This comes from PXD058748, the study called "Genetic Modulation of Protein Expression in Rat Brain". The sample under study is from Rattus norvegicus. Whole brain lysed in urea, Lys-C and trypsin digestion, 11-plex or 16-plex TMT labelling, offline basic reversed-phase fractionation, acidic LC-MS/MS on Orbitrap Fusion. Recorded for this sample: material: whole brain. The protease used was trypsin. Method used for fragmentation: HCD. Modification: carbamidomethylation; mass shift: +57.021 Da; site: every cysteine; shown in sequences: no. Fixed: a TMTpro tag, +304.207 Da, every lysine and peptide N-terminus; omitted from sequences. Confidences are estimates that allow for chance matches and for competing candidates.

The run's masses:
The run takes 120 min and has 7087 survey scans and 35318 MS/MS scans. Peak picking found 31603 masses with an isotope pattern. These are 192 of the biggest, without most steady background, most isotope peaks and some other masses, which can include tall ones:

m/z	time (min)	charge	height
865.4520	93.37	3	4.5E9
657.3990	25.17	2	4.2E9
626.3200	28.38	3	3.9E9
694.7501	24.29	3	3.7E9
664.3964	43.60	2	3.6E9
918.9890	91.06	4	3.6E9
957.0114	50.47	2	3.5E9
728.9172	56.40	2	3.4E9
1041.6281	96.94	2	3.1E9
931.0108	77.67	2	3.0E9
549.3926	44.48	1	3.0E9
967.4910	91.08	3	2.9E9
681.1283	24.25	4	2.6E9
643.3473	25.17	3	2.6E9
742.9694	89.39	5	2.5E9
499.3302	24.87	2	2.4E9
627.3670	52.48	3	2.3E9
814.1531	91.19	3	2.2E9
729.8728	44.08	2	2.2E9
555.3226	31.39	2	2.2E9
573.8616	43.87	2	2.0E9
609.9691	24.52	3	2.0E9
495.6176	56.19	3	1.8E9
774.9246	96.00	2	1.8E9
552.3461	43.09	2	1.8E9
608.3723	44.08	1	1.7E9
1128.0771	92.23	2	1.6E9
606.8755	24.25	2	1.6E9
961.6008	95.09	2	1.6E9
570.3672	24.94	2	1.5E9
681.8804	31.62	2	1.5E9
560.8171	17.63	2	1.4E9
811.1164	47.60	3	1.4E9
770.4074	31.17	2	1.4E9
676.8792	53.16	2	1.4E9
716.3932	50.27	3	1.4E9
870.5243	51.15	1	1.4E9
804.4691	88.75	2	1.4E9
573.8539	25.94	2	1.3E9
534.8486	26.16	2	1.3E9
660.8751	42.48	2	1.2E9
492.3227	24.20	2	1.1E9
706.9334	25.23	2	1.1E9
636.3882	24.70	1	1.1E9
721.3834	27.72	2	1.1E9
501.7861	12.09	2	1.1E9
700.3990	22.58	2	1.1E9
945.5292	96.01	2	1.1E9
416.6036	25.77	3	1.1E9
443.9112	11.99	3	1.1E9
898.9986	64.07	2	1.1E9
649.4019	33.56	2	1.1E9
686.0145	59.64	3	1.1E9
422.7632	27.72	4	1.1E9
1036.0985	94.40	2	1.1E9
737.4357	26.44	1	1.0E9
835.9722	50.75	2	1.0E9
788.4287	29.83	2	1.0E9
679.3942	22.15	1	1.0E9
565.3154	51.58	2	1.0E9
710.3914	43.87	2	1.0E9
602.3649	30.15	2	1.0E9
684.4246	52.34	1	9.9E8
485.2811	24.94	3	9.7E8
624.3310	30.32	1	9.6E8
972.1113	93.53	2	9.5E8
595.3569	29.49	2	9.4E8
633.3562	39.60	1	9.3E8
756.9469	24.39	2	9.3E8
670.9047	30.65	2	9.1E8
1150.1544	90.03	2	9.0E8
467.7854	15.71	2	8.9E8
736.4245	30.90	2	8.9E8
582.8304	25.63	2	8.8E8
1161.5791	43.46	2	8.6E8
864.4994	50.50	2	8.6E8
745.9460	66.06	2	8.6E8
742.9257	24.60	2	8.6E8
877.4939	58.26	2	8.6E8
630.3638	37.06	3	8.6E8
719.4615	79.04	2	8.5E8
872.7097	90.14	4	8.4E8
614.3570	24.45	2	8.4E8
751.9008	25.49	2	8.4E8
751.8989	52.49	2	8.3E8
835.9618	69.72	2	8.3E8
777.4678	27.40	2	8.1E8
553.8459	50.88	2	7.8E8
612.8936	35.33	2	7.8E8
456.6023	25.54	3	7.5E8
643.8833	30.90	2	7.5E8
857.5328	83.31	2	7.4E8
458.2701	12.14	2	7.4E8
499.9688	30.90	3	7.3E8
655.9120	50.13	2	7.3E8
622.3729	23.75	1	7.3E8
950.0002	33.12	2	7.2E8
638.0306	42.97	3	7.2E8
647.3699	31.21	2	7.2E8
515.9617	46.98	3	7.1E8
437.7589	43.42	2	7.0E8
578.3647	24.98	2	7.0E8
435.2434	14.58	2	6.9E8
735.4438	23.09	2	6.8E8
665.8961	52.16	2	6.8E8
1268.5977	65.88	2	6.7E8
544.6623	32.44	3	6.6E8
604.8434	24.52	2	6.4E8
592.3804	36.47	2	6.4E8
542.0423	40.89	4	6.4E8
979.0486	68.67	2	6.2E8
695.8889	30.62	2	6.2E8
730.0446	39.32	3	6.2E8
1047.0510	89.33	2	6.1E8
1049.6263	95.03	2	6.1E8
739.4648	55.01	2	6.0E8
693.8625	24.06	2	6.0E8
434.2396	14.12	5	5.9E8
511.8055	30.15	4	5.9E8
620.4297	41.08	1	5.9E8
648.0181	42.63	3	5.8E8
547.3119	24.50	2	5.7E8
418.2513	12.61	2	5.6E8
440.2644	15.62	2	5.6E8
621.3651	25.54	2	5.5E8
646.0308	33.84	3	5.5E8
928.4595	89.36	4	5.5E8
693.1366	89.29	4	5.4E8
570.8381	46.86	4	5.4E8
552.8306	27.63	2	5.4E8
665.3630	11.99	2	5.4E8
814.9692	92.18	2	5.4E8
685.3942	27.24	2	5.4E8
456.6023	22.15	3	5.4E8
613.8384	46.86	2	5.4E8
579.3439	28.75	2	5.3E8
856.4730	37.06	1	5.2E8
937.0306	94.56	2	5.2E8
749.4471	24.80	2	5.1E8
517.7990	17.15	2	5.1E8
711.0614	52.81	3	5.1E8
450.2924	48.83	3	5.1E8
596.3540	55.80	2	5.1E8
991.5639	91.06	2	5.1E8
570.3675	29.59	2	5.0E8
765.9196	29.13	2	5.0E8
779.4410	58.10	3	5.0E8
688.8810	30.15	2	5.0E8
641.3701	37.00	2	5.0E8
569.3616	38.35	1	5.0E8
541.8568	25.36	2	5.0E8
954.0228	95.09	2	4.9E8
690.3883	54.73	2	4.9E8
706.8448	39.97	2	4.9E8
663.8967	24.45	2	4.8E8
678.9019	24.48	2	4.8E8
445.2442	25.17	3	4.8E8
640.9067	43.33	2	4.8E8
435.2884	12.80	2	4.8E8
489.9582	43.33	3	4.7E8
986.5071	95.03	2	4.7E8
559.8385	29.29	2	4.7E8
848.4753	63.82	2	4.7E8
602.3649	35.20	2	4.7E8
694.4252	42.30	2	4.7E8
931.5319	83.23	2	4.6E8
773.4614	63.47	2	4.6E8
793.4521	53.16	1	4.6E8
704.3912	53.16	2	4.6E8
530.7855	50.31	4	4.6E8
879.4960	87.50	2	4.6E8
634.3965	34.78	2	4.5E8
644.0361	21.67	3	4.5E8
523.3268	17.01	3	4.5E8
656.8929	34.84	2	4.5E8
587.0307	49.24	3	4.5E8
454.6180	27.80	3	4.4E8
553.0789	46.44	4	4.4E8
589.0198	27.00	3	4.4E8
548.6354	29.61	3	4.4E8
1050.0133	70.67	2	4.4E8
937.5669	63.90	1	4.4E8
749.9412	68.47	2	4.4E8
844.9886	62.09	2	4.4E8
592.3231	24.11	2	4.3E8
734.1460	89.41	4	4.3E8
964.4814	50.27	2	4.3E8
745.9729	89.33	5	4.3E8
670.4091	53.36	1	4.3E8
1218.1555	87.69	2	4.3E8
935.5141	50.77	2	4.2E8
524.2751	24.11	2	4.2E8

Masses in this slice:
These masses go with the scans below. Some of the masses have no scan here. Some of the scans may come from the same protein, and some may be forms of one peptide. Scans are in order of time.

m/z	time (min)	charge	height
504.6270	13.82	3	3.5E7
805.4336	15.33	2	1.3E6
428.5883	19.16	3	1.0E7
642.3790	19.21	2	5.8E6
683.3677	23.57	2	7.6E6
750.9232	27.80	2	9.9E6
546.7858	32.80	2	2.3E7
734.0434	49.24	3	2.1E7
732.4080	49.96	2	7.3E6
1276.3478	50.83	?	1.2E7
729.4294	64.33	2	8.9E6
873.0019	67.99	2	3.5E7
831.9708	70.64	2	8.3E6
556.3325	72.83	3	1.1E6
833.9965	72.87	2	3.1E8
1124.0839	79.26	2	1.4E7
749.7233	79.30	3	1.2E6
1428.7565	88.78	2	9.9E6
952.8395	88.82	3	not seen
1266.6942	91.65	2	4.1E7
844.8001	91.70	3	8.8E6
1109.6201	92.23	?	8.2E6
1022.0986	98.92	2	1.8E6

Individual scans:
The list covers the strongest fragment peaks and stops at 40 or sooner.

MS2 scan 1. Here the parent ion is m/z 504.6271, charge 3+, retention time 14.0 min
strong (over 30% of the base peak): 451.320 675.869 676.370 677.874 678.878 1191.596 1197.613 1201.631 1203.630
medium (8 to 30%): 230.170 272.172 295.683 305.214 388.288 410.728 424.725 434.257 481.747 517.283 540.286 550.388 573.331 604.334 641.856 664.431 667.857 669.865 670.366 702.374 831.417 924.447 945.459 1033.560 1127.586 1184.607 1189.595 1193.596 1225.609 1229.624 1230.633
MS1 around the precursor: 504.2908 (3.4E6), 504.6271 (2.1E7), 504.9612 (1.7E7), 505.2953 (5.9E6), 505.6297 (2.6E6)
Matched peaks: 451.320 = y1+ +K, 550.388 = y2+ +V, 664.431 = y3+ +N, 434.257 = b1+ +E, 295.683 = b2++ +R, 424.725 = b4++ +EE, 481.747 = b5++ +N, 573.331 = b2-NH3+, 702.374 = b3-NH3+, 831.417 = b4-NH3+, 945.459 = b5-NH3+, 305.214 = intact tag
Best hit: EREENVK 0.99

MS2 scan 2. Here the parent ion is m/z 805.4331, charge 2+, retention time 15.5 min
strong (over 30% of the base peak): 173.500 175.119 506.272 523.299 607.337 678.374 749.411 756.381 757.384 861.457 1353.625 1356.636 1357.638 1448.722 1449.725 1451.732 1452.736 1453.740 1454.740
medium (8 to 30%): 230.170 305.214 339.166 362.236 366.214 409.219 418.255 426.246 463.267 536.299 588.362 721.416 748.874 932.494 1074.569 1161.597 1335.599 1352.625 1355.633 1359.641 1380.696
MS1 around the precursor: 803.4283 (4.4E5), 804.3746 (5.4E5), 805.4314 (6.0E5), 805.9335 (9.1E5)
Matched peaks: 175.119 = y1+ +R, 426.246 = y4+ +PPG, 523.299 = y5+ +P, 861.457 = y9+, 932.494 = y10+ +A, 1074.569 = y12+ +AA, 1161.597 = y13+ +S, 362.236 = b1+ +G, 536.299 = b3+ +SS, 607.337 = b4+ +A, 678.374 = b5+ +A, 749.411 = b6+ +A, 409.219 = y4-NH3+, 506.272 = y5-NH3+, 721.416 = a6+, 339.166 = internal-PPGS, 305.214 = intact tag
Best hit: GSSAAAPPGSPPPGR 0.99

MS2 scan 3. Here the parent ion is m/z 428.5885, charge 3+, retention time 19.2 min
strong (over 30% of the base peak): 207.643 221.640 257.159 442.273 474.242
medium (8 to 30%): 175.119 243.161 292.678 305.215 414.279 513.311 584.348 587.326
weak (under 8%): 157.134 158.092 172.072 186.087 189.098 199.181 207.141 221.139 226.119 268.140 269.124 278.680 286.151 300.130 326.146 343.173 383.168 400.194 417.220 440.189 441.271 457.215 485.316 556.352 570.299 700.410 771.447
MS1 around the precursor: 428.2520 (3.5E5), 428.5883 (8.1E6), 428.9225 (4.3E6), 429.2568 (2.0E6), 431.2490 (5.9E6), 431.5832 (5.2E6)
Matched peaks: 175.119 = y1+ +R, 417.220 = y4+ +GGQ, 474.242 = y5+ +G, 587.326 = y6+ +L, 700.410 = y7+ +L, 771.447 = y8+ +A, 442.273 = b1+ +H, 221.640 = b1++, 513.311 = b2+ +A, 257.159 = b2++, 584.348 = b3+ +A, 292.678 = b3++, 158.092 = y1-NH3+, 286.151 = y2-NH3+, 343.173 = y3-NH3+, 400.194 = y4-NH3+, 457.215 = y5-NH3+, 570.299 = y6-NH3+, 414.279 = a1+, 485.316 = a2+, 556.352 = a3+, 172.072 = internal-GGG, 186.087 = internal-GQ, 300.130 = internal-GGGQ, 305.215 = intact tag
Best hit: HAALLGGGQR 0.99

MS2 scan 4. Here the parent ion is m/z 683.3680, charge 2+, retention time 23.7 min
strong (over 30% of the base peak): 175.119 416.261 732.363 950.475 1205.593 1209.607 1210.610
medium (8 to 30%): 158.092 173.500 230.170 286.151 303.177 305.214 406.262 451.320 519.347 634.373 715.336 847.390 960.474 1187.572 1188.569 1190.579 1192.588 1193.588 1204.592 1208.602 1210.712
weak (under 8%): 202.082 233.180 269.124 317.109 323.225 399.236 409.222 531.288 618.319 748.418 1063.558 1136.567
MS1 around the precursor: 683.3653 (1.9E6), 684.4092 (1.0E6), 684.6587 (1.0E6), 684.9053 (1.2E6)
Matched peaks: 175.119 = y1+ +R, 303.177 = y2+ +Q, 416.261 = y3+ +L, 531.288 = y4+ +D, 618.319 = y5+ +S, 732.363 = y6+ +N, 847.390 = y7+ +D, 960.474 = y8+ +L, 406.262 = b1+ +T, 519.347 = b2+ +L, 634.373 = b3+ +D, 748.418 = b4+ +N, 950.475 = b6+ +SD, 1063.558 = b7+ +L, 158.092 = y1-NH3+, 286.151 = y2-NH3+, 399.236 = y3-NH3+, 715.336 = y6-NH3+, 202.082 = internal-NS, 317.109 = internal-DNS, 305.214 = intact tag
Best hit: TLDNSDLQR 0.99

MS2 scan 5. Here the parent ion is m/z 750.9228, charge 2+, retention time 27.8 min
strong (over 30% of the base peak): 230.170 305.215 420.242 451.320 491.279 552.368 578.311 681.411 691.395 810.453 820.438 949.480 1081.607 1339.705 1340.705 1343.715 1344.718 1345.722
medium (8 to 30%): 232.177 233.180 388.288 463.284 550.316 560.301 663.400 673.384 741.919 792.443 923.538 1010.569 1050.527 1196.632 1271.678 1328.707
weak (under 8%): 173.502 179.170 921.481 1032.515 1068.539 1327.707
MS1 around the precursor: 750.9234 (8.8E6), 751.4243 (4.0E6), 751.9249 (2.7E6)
Matched peaks: 451.320 = y1+ +K, 552.368 = y2+ +T, 681.411 = y3+ +E, 810.453 = y4+ +E, 923.538 = y5+ +L, 1010.569 = y6+ +S, 1081.607 = y7+ +A, 420.242 = b1+ +D, 491.279 = b2+ +A, 578.311 = b3+ +S, 691.395 = b4+ +L, 820.438 = b5+ +E, 949.480 = b6+ +E, 1050.527 = b7+ +T, 663.400 = y3-H2O+, 792.443 = y4-H2O+, 560.301 = b3-H2O+, 673.384 = b4-H2O+, 1032.515 = b7-H2O+, 463.284 = a2+, 550.316 = a3+, 921.481 = a6+, 741.919 = parent-H2O++, 305.215 = intact tag
Best hit: DASLEETK 0.99

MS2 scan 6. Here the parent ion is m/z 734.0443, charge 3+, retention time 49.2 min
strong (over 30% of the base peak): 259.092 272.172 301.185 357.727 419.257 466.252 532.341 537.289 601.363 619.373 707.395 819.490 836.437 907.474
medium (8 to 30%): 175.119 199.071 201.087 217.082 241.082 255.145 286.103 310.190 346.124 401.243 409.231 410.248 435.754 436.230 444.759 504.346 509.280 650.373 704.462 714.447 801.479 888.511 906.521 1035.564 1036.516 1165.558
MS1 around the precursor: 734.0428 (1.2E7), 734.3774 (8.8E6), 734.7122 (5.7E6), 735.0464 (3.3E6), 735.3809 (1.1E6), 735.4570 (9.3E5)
Matched peaks: 175.119 = y1+ +R, 272.172 = y2+ +P, 409.231 = y3+ +H, 466.252 = y4+ +G, 537.289 = y5+ +A, 650.373 = y6+ +L, 707.395 = y7+ +G, 836.437 = y8+ +E, 907.474 = y9+ +A, 1036.516 = y10+ +E, 1165.558 = y11+ +E, 419.257 = b1+ +N, 532.341 = b2+ +I, 619.373 = b3+ +S, 819.490 = b5+ +LS, 906.521 = b6+ +S, 1035.564 = b7+ +E, 255.145 = y2-NH3+, 601.363 = b3-H2O+, 714.447 = b4-H2O+, 801.479 = b5-H2O+, 888.511 = b6-H2O+, 504.346 = a2+, 199.071 = internal-SE-H2O, 201.087 = internal-EA, 217.082 = internal-SE, 241.082 = internal-EE-H2O, 259.092 = internal-EE, 346.124 = internal-SEE
Best hit: NISLSSEEEAEGLAGHPR 0.99

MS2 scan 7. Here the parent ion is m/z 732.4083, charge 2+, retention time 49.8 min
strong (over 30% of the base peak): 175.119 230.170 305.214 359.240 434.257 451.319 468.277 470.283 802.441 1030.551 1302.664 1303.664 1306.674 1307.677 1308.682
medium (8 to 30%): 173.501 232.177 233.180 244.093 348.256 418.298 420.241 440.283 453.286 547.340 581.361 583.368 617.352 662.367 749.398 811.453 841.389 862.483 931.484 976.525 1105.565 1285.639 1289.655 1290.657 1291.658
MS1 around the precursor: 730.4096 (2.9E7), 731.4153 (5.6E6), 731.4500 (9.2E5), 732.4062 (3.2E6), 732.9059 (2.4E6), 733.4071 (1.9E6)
Matched peaks: 175.119 = y1+ +R, 359.240 = y3+ +AL, 802.441 = y7+, 931.484 = y8+ +E, 1030.551 = y9+ +V, 434.257 = b1+ +E, 662.367 = b3+ +VE, 749.398 = b4+ +S, 862.483 = b5+ +L, 976.525 = b6+ +N, 1105.565 = b7+ +E, 305.214 = intact tag
Best hit: EVESLNEALR 0.90

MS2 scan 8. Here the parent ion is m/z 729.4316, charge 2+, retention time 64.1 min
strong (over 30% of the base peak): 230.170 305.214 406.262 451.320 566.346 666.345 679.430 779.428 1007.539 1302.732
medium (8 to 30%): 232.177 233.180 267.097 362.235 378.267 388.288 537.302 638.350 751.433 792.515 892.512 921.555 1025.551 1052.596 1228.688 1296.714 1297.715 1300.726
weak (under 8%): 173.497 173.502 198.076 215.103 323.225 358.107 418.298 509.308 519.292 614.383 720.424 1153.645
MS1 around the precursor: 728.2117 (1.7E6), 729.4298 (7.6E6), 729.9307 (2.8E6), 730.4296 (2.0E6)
Matched peaks: 451.320 = y1+ +K, 566.346 = y2+ +D, 679.430 = y3+ +L, 792.515 = y4+ +L, 921.555 = y5+ +E, 1052.596 = y6+ +M, 406.262 = b1+ +T, 537.302 = b2+ +M, 666.345 = b3+ +E, 779.428 = b4+ +L, 892.512 = b5+ +L, 1007.539 = b6+ +D, 519.292 = b2-H2O+, 378.267 = a1+, 509.308 = a2+, 638.350 = a3+, 751.433 = a4+, 720.424 = parent-H2O++, 305.214 = intact tag
Best hit: TMELLDK 0.95

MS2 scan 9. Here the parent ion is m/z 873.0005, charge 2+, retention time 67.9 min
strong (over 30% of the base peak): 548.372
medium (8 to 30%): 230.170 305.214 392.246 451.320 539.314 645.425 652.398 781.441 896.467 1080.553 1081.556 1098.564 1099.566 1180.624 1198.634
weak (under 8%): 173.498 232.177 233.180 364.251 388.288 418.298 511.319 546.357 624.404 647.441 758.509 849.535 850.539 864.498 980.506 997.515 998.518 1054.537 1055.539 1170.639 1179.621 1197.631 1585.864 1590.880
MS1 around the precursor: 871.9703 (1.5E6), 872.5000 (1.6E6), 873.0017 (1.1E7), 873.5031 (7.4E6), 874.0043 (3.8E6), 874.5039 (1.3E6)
Matched peaks: 451.320 = y1+ +K, 548.372 = y2+ +P, 647.441 = y3+ +V, 849.535 = y5+ +TT, 392.246 = b1+ +S, 539.314 = b2+ +F, 652.398 = b3+ +L, 781.441 = b4+ +E, 896.467 = b5+ +D, 997.515 = b6+ +T, 1098.564 = b7+ +T, 1197.631 = b8+ +V, 1080.553 = b7-H2O+, 1179.621 = b8-H2O+, 364.251 = a1+, 511.319 = a2+, 624.404 = a3+, 305.214 = intact tag, 998.518 = b6+ isotope
Best hit: SFLEDTTVPK 0.99

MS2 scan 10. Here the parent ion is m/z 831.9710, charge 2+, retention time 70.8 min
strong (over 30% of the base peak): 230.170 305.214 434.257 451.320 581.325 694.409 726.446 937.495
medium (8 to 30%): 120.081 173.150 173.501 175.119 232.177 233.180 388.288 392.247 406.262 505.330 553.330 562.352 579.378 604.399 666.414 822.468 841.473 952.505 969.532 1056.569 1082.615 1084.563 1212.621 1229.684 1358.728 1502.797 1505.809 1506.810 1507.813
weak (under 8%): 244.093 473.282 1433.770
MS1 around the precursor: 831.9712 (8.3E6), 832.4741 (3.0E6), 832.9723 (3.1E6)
Matched peaks: 451.320 = y1+ +K, 579.378 = y2+ +Q, 726.446 = y3+ +F, 841.473 = y4+ +D, 969.532 = y5+ +Q, 1082.615 = y6+ +I, 1229.684 = y7+ +F, 434.257 = b1+ +E, 581.325 = b2+ +F, 694.409 = b3+ +I, 822.468 = b4+ +Q, 937.495 = b5+ +D, 1084.563 = b6+ +F, 1212.621 = b7+ +Q, 562.352 = y2-NH3+, 952.505 = y5-NH3+, 406.262 = a1+, 553.330 = a2+, 666.414 = a3+, 1056.569 = a6+, 244.093 = internal-QD, 120.081 = imm(F), 305.214 = intact tag
Best hit: EFIQDFQK 0.99

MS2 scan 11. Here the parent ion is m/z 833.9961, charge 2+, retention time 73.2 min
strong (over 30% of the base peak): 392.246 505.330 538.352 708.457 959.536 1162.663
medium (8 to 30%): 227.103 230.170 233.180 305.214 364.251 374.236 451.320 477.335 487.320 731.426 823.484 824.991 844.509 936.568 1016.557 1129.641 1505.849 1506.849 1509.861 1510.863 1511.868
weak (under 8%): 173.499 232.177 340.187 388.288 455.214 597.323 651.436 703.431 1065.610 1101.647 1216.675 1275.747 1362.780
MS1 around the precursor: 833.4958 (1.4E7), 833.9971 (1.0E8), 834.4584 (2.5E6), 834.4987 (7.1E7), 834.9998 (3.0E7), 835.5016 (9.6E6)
Matched peaks: 451.320 = y1+ +K, 538.352 = y2+ +S, 651.436 = y3+ +L, 708.457 = y4+ +G, 823.484 = y5+ +D, 936.568 = y6+ +I, 1065.610 = y7+ +E, 1162.663 = y8+ +P, 1275.747 = y9+ +L, 392.246 = b1+ +S, 505.330 = b2+ +L, 731.426 = b4+ +PE, 844.509 = b5+ +I, 959.536 = b6+ +D, 1016.557 = b7+ +G, 1129.641 = b8+ +L, 1216.675 = b9+ +S, 487.320 = b2-H2O+, 364.251 = a1+, 477.335 = a2+, 703.431 = a4+, 1101.647 = a8+, 824.991 = parent-H2O++, 227.103 = internal-PE, 340.187 = internal-LPE, 455.214 = internal-PEID, 305.214 = intact tag
Best hit: SLPEIDGLSK 0.99

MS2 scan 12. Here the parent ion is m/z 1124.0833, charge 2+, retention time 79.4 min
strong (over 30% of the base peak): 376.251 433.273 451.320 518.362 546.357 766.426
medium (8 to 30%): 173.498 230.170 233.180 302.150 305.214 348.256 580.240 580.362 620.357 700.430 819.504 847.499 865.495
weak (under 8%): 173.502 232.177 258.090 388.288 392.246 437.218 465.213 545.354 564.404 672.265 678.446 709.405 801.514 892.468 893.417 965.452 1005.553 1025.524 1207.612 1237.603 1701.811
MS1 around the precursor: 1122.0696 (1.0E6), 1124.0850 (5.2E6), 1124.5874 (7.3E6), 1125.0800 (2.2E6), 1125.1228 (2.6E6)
Matched peaks: 451.320 = y1+ +K, 580.362 = y2+ +E, 709.405 = y3+ +E, 766.426 = y4+ +G, 865.495 = y5+ +V, 1025.524 = y6+ +C, 1237.603 = y8+ +DP, 1701.811 = y12+, 376.251 = b1+ +A, 433.273 = b2+ +G, 546.357 = b3+ +L, 700.430 = b5+ +PG, 847.499 = b6+ +F, 348.256 = a1+, 518.362 = a3+, 819.504 = a6+, 258.090 = internal-PC, 302.150 = internal-PGF, 465.213 = internal-PGFY, 580.240 = internal-PGFYD, 672.265 = internal-PCVGEE, 305.214 = intact tag
Best hit: AGLPGFYDPCVGEEK 0.99

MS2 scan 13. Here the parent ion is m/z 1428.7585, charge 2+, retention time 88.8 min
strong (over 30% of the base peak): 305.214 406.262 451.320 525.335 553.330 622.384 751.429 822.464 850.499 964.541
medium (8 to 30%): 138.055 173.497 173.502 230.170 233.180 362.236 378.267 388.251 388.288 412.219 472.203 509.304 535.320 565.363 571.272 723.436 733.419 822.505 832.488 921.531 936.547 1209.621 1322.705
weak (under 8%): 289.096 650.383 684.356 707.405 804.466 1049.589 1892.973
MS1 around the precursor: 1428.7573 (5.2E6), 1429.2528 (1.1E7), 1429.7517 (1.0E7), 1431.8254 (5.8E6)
Matched peaks: 451.320 = y1+ +K, 565.363 = y2+ +N, 622.384 = y3+ +G, 822.464 = y5+ +AE, 921.531 = y6+ +V, 1049.589 = y7+ +Q, 1209.621 = y8+ +C, 1322.705 = y9+ +I, 1892.973 = y15+, 406.262 = b1+ +T, 553.330 = b2+ +F, 650.383 = b3+ +P, 751.429 = b4+ +T, 850.499 = b5+ +V, 964.541 = b6+ +N, 535.320 = b2-H2O+, 733.419 = b4-H2O+, 832.488 = b5-H2O+, 378.267 = a1+, 525.335 = a2+, 723.436 = a4+, 822.505 = a5+, 936.547 = a6+, 289.096 = internal-CQ, 412.219 = internal-PTVN, 472.203 = internal-PSTGE, 571.272 = internal-PSTGEV, 305.214 = intact tag
Best hit: TFPTVNPSTGEVICQVAEGNK 0.99

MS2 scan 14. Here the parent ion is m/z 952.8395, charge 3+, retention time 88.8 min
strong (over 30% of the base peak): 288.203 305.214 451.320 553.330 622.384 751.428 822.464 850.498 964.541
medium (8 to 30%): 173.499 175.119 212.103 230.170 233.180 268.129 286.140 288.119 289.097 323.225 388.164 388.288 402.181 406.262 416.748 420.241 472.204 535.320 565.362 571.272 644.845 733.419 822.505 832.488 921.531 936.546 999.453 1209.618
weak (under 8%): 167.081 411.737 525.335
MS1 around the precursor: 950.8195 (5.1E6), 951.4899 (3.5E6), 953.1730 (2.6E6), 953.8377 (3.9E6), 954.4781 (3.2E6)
The same neutral mass as scan 13, at another charge and at about the same time. The peaks in common include scan 13's b5+, b6+, y1+, y2+, y3+, y5+, y6+ and y8+.
Matched peaks: 451.320 = y1+ +K, 565.362 = y2+ +N, 622.384 = y3+ +G, 822.464 = y5+ +AE, 411.737 = y5++, 921.531 = y6+ +V, 1209.618 = y8+ +CQ, 406.262 = b1+ +T, 553.330 = b2+ +F, 751.428 = b4+ +PT, 850.498 = b5+ +V, 964.541 = b6+ +N, 535.320 = b2-H2O+, 733.419 = b4-H2O+, 832.488 = b5-H2O+, 525.335 = a2+, 822.505 = a5+, 936.546 = a6+, 212.103 = internal-NP, 268.129 = internal-PST-H2O, 286.140 = internal-PST, 288.119 = internal-TGE, 289.097 = internal-CQ, 388.164 = internal-CQV, 402.181 = internal-ICQ, 472.204 = internal-PSTGE, 571.272 = internal-PSTGEV, 305.214 = intact tag
Best hit: TFPTVNPSTGEVICQVAEGNK 0.99

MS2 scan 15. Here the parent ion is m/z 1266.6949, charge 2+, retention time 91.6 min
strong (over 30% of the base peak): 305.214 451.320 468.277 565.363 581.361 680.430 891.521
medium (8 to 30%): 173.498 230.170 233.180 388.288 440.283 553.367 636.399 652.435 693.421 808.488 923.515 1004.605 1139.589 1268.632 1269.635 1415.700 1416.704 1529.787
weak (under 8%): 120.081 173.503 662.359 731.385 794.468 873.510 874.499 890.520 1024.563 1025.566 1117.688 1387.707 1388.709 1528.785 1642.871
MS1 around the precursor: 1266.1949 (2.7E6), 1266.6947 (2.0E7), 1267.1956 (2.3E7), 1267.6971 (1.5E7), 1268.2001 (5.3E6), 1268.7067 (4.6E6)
Matched peaks: 451.320 = y1+ +K, 565.363 = y2+ +N, 636.399 = y3+ +A, 693.421 = y4+ +G, 794.468 = y5+ +T, 891.521 = y6+ +P, 1004.605 = y7+ +L, 1117.688 = y8+ +I, 468.277 = b1+ +Y, 581.361 = b2+ +L, 680.430 = b3+ +V, 808.488 = b4+ +Q, 923.515 = b5+ +D, 1024.563 = b6+ +T, 1139.589 = b7+ +D, 1268.632 = b8+ +E, 1415.700 = b9+ +F, 1528.785 = b10+ +I, 873.510 = y6-H2O+, 874.499 = y6-NH3+, 440.283 = a1+, 553.367 = a2+, 652.435 = a3+, 1387.707 = a9+, 120.081 = imm(F), 305.214 = intact tag, 1025.566 = b6+ isotope, 1269.635 = b8+ isotope, 1388.709 = a9+ isotope, 1416.704 = b9+ isotope, 1529.787 = b10+ isotope
Best hit: YLVQDTDEFILPTGANK 0.99

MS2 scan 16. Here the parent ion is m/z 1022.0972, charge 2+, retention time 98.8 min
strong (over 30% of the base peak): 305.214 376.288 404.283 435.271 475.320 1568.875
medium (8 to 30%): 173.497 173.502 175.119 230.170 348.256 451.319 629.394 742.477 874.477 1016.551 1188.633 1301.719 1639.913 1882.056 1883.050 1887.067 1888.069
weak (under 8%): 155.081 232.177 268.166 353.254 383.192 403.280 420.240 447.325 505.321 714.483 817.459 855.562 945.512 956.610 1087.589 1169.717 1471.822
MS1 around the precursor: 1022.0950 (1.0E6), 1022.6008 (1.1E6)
Matched peaks: 175.119 = y1+ +R, 435.271 = y3+ +LF, 817.459 = y7+, 874.477 = y8+ +G, 945.512 = y9+ +A, 1016.551 = y10+ +A, 1087.589 = y11+ +A, 1188.633 = y12+ +T, 1301.719 = y13+ +L, 1471.822 = y15+ +GI, 1568.875 = y16+ +P, 1639.913 = y17+ +A, 404.283 = b1+ +V, 475.320 = b2+ +A, 629.394 = b4+ +PG, 742.477 = b5+ +I, 855.562 = b6+ +L, 956.610 = b7+ +T, 1169.717 = b10+ +AAA, 376.288 = a1+, 447.325 = a2+, 714.483 = a5+, 155.081 = internal-PG, 268.166 = internal-PGI, 383.192 = internal-PVAD, 305.214 = intact tag
Best hit: VAPGILTAAAGPVADLFR 0.99

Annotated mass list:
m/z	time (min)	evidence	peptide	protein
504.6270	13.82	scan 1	EREENVK	Cand1 (or a close relative)
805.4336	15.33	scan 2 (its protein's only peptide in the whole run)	GSSAAAPPGSPPPGR	Stk32c (rests on one peptide)
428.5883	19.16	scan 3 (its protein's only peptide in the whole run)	HAALLGGGQR	Pccb (rests on one peptide)
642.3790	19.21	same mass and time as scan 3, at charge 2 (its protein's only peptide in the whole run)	HAALLGGGQR	Pccb (rests on one peptide)
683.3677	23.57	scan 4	TLDNSDLQR	Agap1
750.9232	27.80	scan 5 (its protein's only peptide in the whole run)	DASLEETK	Huwe1 (rests on one peptide)
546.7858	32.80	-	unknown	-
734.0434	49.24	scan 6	NISLSSEEEAEGLAGHPR	Rabl6
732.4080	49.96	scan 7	EVESLNEALR	Golga4
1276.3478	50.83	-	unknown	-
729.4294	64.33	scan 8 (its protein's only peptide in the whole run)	TMELLDK	Slc13a5 (rests on one peptide)
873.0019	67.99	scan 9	SFLEDTTVPK	Rabl6
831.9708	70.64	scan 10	EFIQDFQK	Gapvd1
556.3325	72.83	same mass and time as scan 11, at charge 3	SLPEIDGLSK	Cadps
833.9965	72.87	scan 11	SLPEIDGLSK	Cadps
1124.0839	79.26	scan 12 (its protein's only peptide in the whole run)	AGLPGFYDPCVGEEK	Dnajc11 (rests on one peptide)
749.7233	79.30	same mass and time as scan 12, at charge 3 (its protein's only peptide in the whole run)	AGLPGFYDPCVGEEK	Dnajc11 (rests on one peptide)
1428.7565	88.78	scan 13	TFPTVNPSTGEVICQVAEGNK	Aldh2
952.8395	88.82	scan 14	TFPTVNPSTGEVICQVAEGNK	Aldh2
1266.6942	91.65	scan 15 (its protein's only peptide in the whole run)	YLVQDTDEFILPTGANK	Timm23 (rests on one peptide)
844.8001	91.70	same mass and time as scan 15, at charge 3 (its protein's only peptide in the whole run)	YLVQDTDEFILPTGANK	Timm23 (rests on one peptide)
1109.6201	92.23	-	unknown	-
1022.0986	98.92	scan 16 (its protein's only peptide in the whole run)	VAPGILTAAAGPVADLFR	Reps2 (rests on one peptide)

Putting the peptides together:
- Scans 6 and 9: 2 peptides of Rab-like protein 6 (Rabl6, A6JT87). These scans cover residues 406-415 and 470-487 of its 731 residues.